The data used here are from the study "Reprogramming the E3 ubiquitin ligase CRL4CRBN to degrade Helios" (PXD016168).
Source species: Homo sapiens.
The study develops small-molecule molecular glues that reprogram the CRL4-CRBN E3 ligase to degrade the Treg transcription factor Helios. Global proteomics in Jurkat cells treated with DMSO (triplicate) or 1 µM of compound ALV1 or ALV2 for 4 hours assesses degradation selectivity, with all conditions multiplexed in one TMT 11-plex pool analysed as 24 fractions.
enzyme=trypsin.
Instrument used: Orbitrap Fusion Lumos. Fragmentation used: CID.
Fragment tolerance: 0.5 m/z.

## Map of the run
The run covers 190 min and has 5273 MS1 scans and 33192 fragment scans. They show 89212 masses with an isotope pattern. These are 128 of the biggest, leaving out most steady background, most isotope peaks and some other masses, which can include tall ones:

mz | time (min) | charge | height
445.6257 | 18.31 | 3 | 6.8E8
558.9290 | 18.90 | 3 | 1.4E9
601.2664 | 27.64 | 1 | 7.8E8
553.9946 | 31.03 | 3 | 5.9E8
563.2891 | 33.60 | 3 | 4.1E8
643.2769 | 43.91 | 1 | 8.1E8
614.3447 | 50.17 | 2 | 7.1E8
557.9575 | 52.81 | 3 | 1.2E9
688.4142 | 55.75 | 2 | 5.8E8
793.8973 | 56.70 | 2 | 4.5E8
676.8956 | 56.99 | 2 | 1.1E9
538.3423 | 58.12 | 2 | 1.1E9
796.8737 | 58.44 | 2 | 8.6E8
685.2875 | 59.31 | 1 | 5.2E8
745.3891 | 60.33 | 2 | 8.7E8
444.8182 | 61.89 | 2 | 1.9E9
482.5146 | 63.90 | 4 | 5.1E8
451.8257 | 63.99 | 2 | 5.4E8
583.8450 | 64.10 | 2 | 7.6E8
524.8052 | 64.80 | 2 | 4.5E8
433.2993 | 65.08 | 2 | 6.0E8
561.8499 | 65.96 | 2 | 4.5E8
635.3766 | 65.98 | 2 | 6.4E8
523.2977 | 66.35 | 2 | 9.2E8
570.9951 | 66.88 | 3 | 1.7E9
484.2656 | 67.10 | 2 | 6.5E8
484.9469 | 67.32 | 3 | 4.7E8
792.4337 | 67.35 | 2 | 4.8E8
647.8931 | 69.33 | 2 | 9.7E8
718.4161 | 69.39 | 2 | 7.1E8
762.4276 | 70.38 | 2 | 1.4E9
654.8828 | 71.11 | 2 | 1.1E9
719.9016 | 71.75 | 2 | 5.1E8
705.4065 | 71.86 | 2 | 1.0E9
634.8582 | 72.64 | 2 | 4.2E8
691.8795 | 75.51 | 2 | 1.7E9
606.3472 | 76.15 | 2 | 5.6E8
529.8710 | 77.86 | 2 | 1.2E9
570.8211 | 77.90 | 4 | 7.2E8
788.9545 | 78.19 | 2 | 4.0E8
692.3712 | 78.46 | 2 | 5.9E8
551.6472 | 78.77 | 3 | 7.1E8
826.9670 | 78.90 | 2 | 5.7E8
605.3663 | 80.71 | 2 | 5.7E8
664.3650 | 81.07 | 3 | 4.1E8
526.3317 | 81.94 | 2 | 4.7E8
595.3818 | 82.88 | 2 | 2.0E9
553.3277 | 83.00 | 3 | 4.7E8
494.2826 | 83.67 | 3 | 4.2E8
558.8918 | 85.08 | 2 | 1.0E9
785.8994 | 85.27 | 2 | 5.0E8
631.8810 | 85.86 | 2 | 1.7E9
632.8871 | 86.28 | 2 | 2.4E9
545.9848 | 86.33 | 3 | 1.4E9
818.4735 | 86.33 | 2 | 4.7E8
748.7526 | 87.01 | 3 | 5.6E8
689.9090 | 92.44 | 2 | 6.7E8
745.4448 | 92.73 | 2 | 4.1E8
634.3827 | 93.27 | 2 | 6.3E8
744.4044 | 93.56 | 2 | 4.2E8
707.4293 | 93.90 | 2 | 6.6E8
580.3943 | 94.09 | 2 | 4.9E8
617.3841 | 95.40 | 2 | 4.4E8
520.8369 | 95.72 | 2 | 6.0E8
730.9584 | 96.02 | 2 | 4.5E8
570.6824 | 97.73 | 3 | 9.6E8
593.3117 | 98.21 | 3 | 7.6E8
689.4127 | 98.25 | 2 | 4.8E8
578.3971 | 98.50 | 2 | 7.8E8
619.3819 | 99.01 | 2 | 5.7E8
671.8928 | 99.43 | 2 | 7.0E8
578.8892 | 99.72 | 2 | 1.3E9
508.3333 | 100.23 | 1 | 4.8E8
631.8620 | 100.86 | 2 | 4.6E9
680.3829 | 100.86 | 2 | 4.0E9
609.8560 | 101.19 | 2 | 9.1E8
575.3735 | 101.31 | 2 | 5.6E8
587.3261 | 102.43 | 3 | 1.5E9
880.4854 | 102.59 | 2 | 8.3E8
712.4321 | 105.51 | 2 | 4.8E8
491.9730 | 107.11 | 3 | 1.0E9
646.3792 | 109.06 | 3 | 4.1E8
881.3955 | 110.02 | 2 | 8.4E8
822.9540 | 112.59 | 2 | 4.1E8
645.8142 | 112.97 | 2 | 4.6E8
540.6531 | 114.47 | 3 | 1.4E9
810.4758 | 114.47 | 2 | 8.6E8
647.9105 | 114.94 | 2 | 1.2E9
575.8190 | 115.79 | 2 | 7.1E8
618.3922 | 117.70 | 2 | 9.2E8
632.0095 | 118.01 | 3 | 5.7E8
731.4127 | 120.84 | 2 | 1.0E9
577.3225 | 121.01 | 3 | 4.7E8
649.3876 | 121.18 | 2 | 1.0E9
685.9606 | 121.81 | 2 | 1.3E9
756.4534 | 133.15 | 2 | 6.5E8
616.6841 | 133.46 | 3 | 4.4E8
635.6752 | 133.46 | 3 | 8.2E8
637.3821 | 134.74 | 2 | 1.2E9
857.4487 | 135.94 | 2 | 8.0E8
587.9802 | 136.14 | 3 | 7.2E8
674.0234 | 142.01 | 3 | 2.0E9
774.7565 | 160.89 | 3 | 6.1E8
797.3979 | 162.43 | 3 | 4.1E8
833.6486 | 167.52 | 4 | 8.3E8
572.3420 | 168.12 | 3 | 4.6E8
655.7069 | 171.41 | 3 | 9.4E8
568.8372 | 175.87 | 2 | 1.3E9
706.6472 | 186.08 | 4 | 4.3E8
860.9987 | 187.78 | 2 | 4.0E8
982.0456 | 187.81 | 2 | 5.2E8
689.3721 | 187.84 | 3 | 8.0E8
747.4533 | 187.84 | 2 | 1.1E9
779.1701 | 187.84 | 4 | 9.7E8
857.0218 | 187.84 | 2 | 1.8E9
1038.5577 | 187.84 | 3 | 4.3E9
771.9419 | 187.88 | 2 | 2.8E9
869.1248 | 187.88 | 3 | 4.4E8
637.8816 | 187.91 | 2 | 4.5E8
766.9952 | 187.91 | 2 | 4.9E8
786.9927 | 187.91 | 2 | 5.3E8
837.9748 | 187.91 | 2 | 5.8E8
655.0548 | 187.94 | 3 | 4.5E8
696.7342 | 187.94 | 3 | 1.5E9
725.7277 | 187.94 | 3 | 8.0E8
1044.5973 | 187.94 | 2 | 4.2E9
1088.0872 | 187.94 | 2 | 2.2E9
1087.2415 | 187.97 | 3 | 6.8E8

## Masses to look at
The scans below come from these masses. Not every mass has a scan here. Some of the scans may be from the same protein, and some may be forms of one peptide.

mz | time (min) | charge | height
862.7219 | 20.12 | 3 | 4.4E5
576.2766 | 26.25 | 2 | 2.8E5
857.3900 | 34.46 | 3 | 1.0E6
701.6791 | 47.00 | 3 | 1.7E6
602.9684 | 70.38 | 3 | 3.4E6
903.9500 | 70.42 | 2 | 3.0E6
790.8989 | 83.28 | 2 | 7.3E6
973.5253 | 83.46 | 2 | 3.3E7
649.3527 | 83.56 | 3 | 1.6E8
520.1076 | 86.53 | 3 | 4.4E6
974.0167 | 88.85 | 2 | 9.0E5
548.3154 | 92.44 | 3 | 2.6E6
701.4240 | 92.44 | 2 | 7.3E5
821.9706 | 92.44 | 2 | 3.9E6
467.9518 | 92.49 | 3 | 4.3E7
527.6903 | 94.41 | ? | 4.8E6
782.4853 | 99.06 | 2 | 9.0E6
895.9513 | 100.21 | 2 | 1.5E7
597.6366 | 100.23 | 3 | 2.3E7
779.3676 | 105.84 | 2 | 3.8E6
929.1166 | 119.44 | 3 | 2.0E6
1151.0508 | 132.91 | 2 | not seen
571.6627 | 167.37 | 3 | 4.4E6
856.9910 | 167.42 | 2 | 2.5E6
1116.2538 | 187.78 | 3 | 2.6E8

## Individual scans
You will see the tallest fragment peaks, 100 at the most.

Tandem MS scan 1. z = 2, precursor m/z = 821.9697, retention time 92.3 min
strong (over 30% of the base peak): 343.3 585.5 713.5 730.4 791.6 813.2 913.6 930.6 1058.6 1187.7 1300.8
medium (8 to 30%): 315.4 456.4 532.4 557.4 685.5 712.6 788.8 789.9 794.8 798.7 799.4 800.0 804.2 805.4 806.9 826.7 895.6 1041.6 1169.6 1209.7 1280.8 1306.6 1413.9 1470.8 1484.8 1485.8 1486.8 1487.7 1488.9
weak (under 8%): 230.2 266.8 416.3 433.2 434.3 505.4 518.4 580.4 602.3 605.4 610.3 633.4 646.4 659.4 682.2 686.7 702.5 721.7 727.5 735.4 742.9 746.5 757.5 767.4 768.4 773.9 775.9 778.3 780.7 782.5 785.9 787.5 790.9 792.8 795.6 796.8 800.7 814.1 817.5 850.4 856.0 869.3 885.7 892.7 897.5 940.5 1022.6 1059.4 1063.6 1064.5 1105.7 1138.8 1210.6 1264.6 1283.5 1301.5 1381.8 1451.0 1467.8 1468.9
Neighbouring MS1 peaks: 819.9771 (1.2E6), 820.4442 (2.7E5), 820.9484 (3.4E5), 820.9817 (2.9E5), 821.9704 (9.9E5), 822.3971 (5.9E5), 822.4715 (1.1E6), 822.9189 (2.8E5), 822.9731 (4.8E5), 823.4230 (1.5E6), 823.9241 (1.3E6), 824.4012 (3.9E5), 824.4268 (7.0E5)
Peptide: (tmt)-IIEQLSPQAATSR 99%
Annotation:
ion	m/z
a1	315.4
b1	343.3
y4-H2O	416.3
y4	434.3
b2	456.4
y5	505.4
a3	557.4
b3	585.5
y6	633.4
a4	685.5
b4	713.5
y7	730.4
a5	798.7
precursor-H2O++	813.2
y8	817.5
b5	826.7
b6-H2O	895.6
b6	913.6
y9	930.6
y10-NH3	1041.6
y10	1058.6
b8	1138.8
y11-H2O	1169.6
y11	1187.7
b9	1209.7
b9 isotope	1210.6
b10	1280.8
y12	1300.8
b11	1381.8
b12	1468.9

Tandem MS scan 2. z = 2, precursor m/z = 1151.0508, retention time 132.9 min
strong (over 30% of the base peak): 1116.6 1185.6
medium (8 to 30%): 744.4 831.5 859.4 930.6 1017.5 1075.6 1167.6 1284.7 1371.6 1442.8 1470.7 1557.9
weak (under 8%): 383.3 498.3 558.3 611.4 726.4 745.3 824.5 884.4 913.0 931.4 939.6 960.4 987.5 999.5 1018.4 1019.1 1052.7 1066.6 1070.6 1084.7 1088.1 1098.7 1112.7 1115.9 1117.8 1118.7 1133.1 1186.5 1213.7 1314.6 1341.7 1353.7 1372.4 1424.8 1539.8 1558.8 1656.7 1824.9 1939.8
Peptide: (tmt)-LSQSGEVGEPAGTDPGLDDLD 99%
Annotation:
ion	m/z
y7-H2O	726.4
y7	744.4
y7 isotope	745.3
b6	831.5
y8	859.4
b7	930.6
b7 isotope	931.4
y9	960.4
b8	987.5
y10-H2O	999.5
y10	1017.5
y10 isotope	1018.4
b9	1116.6
b9 isotope	1117.8
y12-H2O	1167.6
y12	1185.6
y12 isotope	1186.5
b10	1213.7
b11	1284.7
y13	1314.6
b12	1341.7
y14-H2O	1353.7
y14	1371.6
b13-H2O	1424.8
b13	1442.8
y15	1470.7
b14-H2O	1539.8
b14	1557.9
b14 isotope	1558.8

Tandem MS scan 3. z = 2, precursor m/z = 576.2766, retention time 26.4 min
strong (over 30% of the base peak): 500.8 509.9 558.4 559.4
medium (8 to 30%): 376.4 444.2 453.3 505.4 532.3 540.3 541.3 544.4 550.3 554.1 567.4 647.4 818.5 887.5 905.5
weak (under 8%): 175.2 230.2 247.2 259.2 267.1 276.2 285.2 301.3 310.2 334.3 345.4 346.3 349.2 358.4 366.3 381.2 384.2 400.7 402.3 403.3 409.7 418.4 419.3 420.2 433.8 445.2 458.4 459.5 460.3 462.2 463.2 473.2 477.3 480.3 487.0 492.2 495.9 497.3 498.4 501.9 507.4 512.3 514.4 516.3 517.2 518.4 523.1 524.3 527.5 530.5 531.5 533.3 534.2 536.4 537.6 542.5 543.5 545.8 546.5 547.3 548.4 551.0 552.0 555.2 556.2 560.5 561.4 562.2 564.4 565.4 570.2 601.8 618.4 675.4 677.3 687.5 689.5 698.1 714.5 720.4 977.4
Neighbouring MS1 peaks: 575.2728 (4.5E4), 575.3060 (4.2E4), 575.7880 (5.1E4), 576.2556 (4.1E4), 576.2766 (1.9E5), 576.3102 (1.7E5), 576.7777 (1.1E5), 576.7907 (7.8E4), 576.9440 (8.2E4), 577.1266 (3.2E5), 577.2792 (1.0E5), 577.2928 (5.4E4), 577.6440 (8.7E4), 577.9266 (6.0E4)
Peptide: (tmt)-QM(ox)PSESLD 99%
Annotation:
ion	m/z
y2	247.2
y3	334.3
b1	358.4
a2	477.3
b2	505.4
y5-H2O	532.3
y5-H2O isotope	533.3
y5	550.3
precursor-H2O++	567.4
y6	647.4
b4	689.5
b5	818.5
b6-H2O	887.5
b6	905.5

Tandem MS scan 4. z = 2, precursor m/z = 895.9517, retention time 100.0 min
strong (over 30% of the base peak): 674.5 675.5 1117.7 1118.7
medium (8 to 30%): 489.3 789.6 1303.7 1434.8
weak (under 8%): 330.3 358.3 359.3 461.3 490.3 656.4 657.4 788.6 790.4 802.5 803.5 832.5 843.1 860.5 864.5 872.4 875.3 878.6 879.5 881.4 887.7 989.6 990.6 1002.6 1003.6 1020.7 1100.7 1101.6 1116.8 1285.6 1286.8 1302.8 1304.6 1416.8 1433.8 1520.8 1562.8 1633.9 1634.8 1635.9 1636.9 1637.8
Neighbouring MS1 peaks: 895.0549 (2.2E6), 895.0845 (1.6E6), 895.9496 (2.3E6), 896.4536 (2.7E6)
Peptide: (tmt)-QMPSESLDPAFSPR 99%
Annotation:
ion	m/z
a1	330.3
b1	358.3
y3	359.3
a2	461.3
b2	489.3
b2 isotope	490.3
b4-NH3	656.4
y6-NH3	657.4
y6	674.5
y7	789.6
y7 isotope	790.4
b5	802.5
b7	1002.6
b8	1117.7
y10	1118.7
y12	1302.8
y13	1433.8

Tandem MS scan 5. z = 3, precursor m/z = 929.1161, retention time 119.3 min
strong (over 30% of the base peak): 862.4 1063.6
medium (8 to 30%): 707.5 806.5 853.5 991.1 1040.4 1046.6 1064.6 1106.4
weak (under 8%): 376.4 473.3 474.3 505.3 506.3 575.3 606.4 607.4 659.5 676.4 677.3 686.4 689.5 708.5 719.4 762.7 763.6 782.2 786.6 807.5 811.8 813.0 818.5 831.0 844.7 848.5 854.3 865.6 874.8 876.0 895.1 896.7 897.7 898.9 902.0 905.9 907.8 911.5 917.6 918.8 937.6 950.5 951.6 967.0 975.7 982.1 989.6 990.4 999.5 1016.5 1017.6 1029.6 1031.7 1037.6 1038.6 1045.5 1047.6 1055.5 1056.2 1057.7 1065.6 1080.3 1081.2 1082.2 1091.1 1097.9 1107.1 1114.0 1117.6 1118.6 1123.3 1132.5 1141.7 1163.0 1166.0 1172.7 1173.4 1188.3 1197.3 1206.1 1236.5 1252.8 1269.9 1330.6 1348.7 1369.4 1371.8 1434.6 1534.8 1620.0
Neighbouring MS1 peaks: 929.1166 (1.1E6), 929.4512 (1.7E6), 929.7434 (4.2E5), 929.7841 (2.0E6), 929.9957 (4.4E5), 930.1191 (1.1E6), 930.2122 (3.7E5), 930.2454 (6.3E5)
Peptide: NAEFLTC(cam)NIPTSNASNNMVTTEK(tmt) 99%
Annotation:
ion	m/z
y1	376.4
y2	505.3
y2 isotope	506.3
b5	575.3
y3	606.4
y3 isotope	607.4
b6	676.4
y4	707.5
y4 isotope	708.5
y11++	719.4
y5	806.5
y5 isotope	807.5
b7-H2O	818.5
y14++	862.4
b8	950.5
y16++	975.7
b19++	1040.4
b9-H2O	1045.5
y17-H2O++ or b9-NH3	1046.6
y17++	1055.5
b9	1063.6
b9 isotope	1064.6
y18++	1106.4
b12	1348.7

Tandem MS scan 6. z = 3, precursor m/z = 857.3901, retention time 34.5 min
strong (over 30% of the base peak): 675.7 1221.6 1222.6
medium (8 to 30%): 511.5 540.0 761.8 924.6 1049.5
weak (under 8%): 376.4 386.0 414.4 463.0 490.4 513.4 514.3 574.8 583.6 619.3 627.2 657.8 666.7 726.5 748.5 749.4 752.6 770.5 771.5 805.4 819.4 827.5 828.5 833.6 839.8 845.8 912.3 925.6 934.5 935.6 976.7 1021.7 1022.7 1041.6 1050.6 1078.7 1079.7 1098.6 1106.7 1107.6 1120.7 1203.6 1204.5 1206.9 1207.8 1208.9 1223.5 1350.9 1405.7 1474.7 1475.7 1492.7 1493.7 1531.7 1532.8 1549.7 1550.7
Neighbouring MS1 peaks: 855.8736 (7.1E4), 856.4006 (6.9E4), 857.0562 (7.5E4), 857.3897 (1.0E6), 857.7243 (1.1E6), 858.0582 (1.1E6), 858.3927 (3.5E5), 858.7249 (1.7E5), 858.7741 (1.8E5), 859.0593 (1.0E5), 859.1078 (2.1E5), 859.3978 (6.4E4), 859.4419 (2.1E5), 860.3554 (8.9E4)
Peptide: (tmt)-MEEEGEDGDPSSGPPGPC(cam)HK(tmt) 99%
Annotation:
ion	m/z
y1	376.4
y4++	386.0
y5++	414.4
y6++	463.0
b2	490.4
y7++	511.5
y2	513.4
y2 isotope	514.3
y8++	540.0
b3	619.3
y11++	675.7
b4	748.5
b4 isotope	749.4
y13++	761.8
y4	770.5
y4 isotope	771.5
y5	827.5
y5 isotope	828.5
y16++	912.3
y6	924.6
y6 isotope	925.6
b6	934.5
b6 isotope	935.6
y7	1021.7
b7	1049.5
b7 isotope	1050.6
y8	1078.7
y8 isotope	1079.7
b9-H2O	1203.6
b9-H2O isotope	1204.5
b9	1221.6
b9 isotope	1222.6
b12	1492.7
b13	1549.7

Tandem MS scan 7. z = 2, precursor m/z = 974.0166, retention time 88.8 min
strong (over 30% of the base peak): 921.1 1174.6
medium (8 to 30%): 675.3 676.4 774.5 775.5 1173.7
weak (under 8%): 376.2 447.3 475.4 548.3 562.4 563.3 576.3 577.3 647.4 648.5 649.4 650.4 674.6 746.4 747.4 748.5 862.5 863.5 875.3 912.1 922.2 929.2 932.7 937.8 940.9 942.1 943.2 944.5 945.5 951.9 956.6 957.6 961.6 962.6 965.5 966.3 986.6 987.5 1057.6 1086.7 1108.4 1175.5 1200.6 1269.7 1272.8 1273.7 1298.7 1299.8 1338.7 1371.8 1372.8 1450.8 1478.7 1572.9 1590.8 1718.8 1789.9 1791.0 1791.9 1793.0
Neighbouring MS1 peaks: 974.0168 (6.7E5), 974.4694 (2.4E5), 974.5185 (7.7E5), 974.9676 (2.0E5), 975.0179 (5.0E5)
Peptide: (tmt)-GC(cam)EVVPDVNVSGQ(deam)K(tmt) 60%; or (tmt)-GC(cam)EVVPDVN(deam)VSGQK(tmt) 35%
Annotation (top candidate):
ion	m/z
y1	376.2
a3	548.3
y3	562.4
y3 isotope	563.3
b3	576.3
b3 isotope	577.3
y4	649.4
y4 isotope	650.4
b4	675.3
a5	746.4
b5	774.5
y6	862.5
y7	961.6
b7	986.6
y9	1173.7
y10	1272.8
b10	1298.7
y11	1371.8

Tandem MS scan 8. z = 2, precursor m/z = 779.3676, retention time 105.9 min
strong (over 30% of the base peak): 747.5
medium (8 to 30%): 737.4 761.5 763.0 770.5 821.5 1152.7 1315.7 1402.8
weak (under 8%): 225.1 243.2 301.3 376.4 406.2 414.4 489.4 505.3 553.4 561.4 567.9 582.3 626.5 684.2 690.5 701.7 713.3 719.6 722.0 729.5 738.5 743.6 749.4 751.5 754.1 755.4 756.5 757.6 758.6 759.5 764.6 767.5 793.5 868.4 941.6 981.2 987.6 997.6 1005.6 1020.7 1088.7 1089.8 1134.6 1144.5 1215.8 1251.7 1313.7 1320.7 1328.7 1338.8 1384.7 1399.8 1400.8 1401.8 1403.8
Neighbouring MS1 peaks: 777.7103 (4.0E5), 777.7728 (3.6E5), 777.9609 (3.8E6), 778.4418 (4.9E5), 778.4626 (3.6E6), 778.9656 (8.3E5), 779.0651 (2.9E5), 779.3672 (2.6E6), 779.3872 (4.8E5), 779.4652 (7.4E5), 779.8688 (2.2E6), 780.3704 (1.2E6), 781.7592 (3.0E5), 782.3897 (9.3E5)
Peptide: (tmt)-AIM(ox)EMPSFYSH 99%
Annotation:
ion	m/z
y2	243.2
y3	406.2
y4	553.4
b4	690.5
y6	737.4
y6 isotope	738.5
precursor-H2O++	770.5
b5	821.5
y7	868.4
b7	1005.6
b8-H2O	1134.6
b8	1152.7
b9	1315.7
b10-H2O	1384.7
b10	1402.8
b10 isotope	1403.8

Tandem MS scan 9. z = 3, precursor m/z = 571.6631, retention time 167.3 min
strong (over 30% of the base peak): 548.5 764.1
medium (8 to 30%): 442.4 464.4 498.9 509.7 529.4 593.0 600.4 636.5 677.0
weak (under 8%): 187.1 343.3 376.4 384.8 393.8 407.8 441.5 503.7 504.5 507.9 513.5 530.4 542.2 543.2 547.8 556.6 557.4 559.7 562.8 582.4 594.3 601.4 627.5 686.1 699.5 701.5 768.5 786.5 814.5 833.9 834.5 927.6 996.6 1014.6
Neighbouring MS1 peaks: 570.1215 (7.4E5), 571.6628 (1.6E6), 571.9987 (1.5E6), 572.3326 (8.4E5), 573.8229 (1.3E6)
Peptide: (tmt)-QIDDILSVASVRPA 99%
Annotation:
ion	m/z
y2	187.1
y3	343.3
y4	442.4
b6++	464.4
b7-H2O++	498.9
b7++	507.9
y5	529.4
y5 isotope	530.4
b8-H2O++	548.5
b8++	557.4
y6-H2O	582.4
b9++	593.0
y6	600.4
y6 isotope	601.4
b10-H2O++	627.5
b10++	636.5
b11-H2O++	677.0
b11++	686.1
y7	699.5
b4	701.5
b12++	764.1
y8	786.5
b5	814.5
b6	927.6
b7-H2O	996.6
b7	1014.6

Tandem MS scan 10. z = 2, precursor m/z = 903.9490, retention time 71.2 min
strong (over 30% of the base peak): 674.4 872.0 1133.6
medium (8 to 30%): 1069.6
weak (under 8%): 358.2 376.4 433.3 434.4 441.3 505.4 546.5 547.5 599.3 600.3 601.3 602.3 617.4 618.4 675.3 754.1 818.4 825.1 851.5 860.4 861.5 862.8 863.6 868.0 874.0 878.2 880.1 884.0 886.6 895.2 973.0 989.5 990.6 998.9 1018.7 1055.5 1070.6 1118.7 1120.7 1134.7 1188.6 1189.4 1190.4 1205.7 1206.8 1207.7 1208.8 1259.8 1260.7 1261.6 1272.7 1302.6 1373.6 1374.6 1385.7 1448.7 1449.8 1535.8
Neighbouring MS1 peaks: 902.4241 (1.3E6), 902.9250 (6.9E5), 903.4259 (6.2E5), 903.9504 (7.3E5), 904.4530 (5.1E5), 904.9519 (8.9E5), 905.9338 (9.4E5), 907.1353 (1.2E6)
Against scan 4, the neutral mass is about 15.99 Da heavier. The peaks in common include that scan's y6 and y12. Moved by the same mass: scan 4's b8 to 1133.6.
Peptide: (tmt)-QM(ox)PSESLDPAFSPR 99%
Annotation:
ion	m/z
y6	674.4
y6 isotope	675.3
precursor-H2O++	895.2
y9	989.5
y9 isotope	990.6
b8	1133.6
b8 isotope	1134.7
y12	1302.6

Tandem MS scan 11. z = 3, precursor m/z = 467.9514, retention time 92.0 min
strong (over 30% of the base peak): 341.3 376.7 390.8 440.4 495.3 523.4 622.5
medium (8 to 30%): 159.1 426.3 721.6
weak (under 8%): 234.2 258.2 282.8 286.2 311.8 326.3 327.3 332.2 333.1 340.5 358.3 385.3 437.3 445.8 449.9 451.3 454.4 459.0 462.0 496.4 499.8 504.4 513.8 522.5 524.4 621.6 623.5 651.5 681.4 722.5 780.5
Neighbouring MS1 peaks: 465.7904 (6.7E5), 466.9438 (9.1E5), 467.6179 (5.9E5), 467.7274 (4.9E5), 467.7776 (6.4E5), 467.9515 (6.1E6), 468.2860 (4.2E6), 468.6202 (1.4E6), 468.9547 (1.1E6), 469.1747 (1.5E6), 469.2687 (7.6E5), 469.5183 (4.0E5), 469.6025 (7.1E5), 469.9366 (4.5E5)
Peptide: (tmt)-QHWVVFK(tmt) 99%
Annotation:
ion	m/z
imm W	159.1
y3++	311.8
b3++	341.3
b4++	390.8
b5++	440.4
y5++	454.4
b2	495.3
b2 isotope	496.4
y2	523.4
y2 isotope	524.4
y3	622.5
y3 isotope	623.5
b3	681.4
y4	721.6
y4 isotope	722.5
b4	780.5

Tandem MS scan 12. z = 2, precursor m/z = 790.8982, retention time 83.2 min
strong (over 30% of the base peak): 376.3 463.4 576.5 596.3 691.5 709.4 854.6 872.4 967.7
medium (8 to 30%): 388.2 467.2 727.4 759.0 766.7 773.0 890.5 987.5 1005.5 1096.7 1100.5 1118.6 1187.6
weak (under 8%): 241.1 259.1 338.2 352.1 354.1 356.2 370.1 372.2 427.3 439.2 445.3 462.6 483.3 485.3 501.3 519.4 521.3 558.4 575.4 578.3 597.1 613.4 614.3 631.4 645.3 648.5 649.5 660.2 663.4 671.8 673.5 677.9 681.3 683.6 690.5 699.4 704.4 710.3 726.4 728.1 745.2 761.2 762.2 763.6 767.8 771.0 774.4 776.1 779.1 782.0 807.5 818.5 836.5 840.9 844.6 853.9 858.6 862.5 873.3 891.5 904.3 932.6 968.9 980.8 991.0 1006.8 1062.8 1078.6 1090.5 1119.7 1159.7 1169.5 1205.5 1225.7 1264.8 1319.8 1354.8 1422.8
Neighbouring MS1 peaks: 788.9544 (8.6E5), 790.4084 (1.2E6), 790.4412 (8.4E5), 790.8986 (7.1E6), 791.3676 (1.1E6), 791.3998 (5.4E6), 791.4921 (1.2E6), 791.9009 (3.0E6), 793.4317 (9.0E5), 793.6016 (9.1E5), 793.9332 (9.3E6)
Peptide: EPEEELYDLSK(tmt) 99%
Annotation:
ion	m/z
b3-H2O	338.2
y1	376.3
y2	463.4
b4-H2O	467.2
b4	485.3
y3	576.5
b5-H2O	596.3
b5-H2O isotope	597.1
b5	614.3
y4-H2O	673.5
y9++	677.9
y4	691.5
b6-H2O	709.4
b6-H2O isotope	710.3
b6	727.4
precursor-H2O++	782.0
y5-H2O	836.5
y5	854.6
b7-H2O	872.4
b7-H2O isotope	873.3
b7	890.5
b7 isotope	891.5
y6	967.7
b8-H2O	987.5
b8	1005.5
y7	1096.7
b9-H2O	1100.5
b9	1118.6
b9 isotope	1119.7
b10-H2O	1187.6
b10	1205.5
y8	1225.7

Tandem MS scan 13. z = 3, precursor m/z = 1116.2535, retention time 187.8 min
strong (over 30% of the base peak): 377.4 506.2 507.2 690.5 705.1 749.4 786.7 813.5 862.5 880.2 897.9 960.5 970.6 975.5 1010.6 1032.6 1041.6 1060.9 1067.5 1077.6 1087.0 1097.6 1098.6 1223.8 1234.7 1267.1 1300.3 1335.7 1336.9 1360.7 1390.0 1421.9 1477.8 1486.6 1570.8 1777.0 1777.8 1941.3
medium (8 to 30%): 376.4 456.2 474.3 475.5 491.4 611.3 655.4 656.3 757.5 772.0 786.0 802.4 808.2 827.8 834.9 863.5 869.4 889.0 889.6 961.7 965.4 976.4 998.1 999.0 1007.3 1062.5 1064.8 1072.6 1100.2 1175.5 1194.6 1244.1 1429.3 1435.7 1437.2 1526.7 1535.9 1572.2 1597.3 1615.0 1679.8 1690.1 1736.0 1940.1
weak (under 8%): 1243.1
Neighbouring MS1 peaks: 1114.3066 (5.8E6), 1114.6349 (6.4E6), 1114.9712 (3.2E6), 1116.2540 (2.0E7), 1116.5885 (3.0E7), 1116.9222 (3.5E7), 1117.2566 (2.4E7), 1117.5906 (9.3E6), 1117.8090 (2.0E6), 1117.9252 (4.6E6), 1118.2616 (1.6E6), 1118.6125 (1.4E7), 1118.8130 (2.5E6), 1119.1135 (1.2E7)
Peptide: (tmt)-FEPPLFHPNVYPSGTVC(cam)LSILEEDK(tmt) 99%
Annotation:
ion	m/z
y1	376.4
b1	377.4
y2-NH3	474.3
y2	491.4
b2	506.2
y4	749.4
b11++	786.0
b5	813.5
b12++	834.9
y5	862.5
y5 isotope	863.5
y14++	889.0
b6	960.5
b6 isotope	961.7
y15++	970.6
y6	975.5
y6 isotope	976.4
y7	1062.5
b17++	1087.0
b7	1097.6
b8	1194.6
b20++	1243.1
y9	1335.7
y9 isotope	1336.9
b24++	1486.6
y11	1535.9
b11	1570.8
y13	1679.8
y14	1777.0
y14 isotope	1777.8
y15	1940.1

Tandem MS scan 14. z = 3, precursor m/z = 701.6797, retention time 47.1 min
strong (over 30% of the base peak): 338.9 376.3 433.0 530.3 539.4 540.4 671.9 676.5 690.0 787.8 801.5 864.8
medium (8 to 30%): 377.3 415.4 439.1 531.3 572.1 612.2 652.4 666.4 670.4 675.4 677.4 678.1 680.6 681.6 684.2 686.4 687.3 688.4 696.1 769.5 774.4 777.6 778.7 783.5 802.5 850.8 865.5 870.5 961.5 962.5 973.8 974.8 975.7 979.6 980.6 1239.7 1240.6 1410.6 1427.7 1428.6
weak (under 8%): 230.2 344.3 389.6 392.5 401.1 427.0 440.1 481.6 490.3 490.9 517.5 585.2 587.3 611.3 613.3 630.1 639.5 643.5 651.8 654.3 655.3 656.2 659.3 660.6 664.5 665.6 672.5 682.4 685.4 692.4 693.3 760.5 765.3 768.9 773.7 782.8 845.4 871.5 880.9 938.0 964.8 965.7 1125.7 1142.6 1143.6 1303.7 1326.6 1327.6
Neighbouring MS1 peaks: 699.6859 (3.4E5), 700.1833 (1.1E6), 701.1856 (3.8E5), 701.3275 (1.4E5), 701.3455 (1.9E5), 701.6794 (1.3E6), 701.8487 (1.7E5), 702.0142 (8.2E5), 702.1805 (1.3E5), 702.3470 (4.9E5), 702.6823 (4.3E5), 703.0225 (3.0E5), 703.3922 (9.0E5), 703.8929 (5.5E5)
Peptide: (tmt)-NADGTIC(cam)YDSTHYK(tmt) 99%
Annotation:
ion	m/z
y3++	338.9
b1	344.3
y1	376.3
y1 isotope	377.3
b2	415.4
y5++	433.0
y6++	490.3
b3	530.3
b3 isotope	531.3
y2	539.4
y2 isotope	540.4
y7++	572.1
b4	587.3
y8++	651.8
b5-H2O	670.4
y3	676.5
b5	688.4
precursor-H2O+++	696.1
y4-NH3	760.5
y4	777.6
y11++	787.8
b6	801.5
b6 isotope	802.5
b13++	864.8
b7	961.5
y6	979.6
y7	1142.6
b9	1239.7
b10	1326.6
b11-NH3	1410.6
b11	1427.7

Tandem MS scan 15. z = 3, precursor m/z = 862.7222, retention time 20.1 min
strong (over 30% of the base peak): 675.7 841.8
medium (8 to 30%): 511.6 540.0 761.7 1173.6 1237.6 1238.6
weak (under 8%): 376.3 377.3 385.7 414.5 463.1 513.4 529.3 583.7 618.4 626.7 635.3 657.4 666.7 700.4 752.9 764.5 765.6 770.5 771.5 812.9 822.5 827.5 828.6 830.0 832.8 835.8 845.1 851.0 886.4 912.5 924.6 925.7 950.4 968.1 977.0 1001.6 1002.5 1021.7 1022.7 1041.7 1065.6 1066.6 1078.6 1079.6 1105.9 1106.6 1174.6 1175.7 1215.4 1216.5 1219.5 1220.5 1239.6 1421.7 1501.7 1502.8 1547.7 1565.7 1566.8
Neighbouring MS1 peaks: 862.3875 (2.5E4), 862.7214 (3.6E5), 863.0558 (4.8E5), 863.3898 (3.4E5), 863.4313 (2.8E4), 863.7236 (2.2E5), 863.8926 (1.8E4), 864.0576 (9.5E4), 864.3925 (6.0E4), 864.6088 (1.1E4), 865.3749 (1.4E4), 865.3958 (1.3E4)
Compared with scan 6, the neutral mass is about 16.00 Da heavier. Recurring here: that scan's y5, y6, y7, y7++, y8, y8++, y11++ and y13++. Moved by the same mass: scan 6's b7 to 1065.6, b9 to 1237.6, b13 to 1565.7.
Peptide: (tmt)-M(ox)EEEGEDGDPSSGPPGPC(cam)HK(tmt) 99%
Annotation:
ion	m/z
y1	376.3
y7++	511.6
y8++	540.0
y11-H2O++	666.7
y11++	675.7
y13++	761.7
y4	770.5
y4 isotope	771.5
y5	827.5
y6	924.6
y6 isotope	925.7
y7	1021.7
y7 isotope	1022.7
b7	1065.6
y8	1078.6
b9	1237.6
b11	1421.7
b13	1565.7
b13 isotope	1566.8

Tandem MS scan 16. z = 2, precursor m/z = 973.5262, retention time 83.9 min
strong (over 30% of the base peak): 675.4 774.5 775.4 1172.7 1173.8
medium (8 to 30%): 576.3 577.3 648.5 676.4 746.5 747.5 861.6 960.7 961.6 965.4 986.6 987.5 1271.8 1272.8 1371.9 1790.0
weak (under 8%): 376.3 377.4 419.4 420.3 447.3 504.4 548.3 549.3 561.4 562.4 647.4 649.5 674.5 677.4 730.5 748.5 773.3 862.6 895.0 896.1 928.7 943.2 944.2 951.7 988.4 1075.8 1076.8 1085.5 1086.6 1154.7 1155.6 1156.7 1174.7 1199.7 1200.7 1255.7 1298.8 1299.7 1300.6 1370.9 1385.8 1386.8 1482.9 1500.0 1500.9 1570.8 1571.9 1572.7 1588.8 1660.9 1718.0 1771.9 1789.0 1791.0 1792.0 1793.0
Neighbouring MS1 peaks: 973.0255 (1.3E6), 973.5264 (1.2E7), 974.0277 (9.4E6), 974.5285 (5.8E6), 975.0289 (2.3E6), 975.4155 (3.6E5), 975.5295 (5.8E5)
Peptide: (tmt)-GC(cam)EVVPDVNVSGQK(tmt) 99%
Annotation:
ion	m/z
y1	376.3
y1 isotope	377.4
a2	419.4
b2	447.3
y2	504.4
a3	548.3
y3	561.4
b3	576.3
b3 isotope	577.3
a4	647.4
y4	648.5
y4 isotope	649.5
b4	675.4
b4 isotope	676.4
a5	746.5
y5	747.5
y5 isotope	748.5
b5	774.5
b5 isotope	775.4
y6	861.6
y7	960.7
precursor-NH3++	965.4
b7	986.6
b8	1085.5
y9-H2O	1154.7
y9-NH3	1155.6
y9	1172.7
b9	1199.7
y10	1271.8
b10	1298.8
y11	1370.9
b11	1385.8

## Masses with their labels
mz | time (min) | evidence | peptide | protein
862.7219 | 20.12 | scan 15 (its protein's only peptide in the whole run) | (tmt)-M(ox)EEEGEDGDPSSGPPGPC(cam)HK(tmt) | AXIN1 (rests on one peptide)
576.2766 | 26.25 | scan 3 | (tmt)-QM(ox)PSESLD | ABRAXAS2
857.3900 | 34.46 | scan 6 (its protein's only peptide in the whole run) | (tmt)-MEEEGEDGDPSSGPPGPC(cam)HK(tmt) | AXIN1 (rests on one peptide)
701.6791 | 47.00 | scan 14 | (tmt)-NADGTIC(cam)YDSTHYK(tmt) | AKR1A1
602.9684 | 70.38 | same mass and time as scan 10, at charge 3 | (tmt)-QM(ox)PSESLDPAFSPR | ABRAXAS2
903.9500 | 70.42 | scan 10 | (tmt)-QM(ox)PSESLDPAFSPR | ABRAXAS2
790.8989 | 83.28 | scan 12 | EPEEELYDLSK(tmt) | FERMT3
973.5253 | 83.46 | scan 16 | (tmt)-GC(cam)EVVPDVNVSGQK(tmt) | FERMT3
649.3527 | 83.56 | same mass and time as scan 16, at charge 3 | (tmt)-GC(cam)EVVPDVNVSGQK(tmt) | FERMT3
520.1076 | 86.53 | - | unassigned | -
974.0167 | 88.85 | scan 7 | (tmt)-GC(cam)EVVPDVNVSGQ(deam)K(tmt) (site uncertain) | FERMT3
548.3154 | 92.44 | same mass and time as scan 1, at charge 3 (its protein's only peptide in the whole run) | (tmt)-IIEQLSPQAATSR | ERCC6 (rests on one peptide)
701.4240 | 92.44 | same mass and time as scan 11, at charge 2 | (tmt)-QHWVVFK(tmt) | FERMT3
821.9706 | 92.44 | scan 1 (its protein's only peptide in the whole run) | (tmt)-IIEQLSPQAATSR | ERCC6 (rests on one peptide)
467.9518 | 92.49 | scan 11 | (tmt)-QHWVVFK(tmt) | FERMT3
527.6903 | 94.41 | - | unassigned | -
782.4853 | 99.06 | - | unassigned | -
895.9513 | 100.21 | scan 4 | (tmt)-QMPSESLDPAFSPR | ABRAXAS2
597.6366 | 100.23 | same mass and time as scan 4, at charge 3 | (tmt)-QMPSESLDPAFSPR | ABRAXAS2
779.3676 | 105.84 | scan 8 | (tmt)-AIM(ox)EMPSFYSH | ADAR
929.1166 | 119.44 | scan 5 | NAEFLTC(cam)NIPTSNASNNMVTTEK(tmt) | ADAR
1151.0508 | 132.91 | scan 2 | (tmt)-LSQSGEVGEPAGTDPGLDDLD | FERMT3
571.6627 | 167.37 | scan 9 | (tmt)-QIDDILSVASVRPA | AKR1A1
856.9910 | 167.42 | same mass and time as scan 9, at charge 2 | (tmt)-QIDDILSVASVRPA | AKR1A1
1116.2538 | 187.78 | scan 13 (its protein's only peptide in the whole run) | (tmt)-FEPPLFHPNVYPSGTVC(cam)LSILEEDK(tmt) | UBE2I (rests on one peptide)

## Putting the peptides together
- Scans 2, 7, 11, 12 and 16: 4 peptides of Fermitin family homolog 3 (FERMT3, Q86UX7). These scans cover residues 156-166, 304-324, 375-381 and 406-419 of its 667 residues.
- Scans 3, 4 and 10: 2 peptides of BRISC complex subunit Abraxas 2 (ABRAXAS2, Q15018). These scans cover residues 269-282 of its 415 residues.
- Scans 5 and 8: 2 peptides of Double-stranded RNA-specific adenosine deaminase (ADAR, P55265). These scans cover residues 386-408 and 475-485 of its 1226 residues.
- Scans 9 and 14: 2 peptides of Aldo-keto reductase family 1 member A1 (AKR1A1, P14550). These scans cover residues 128-141 and 168-181 of its 325 residues.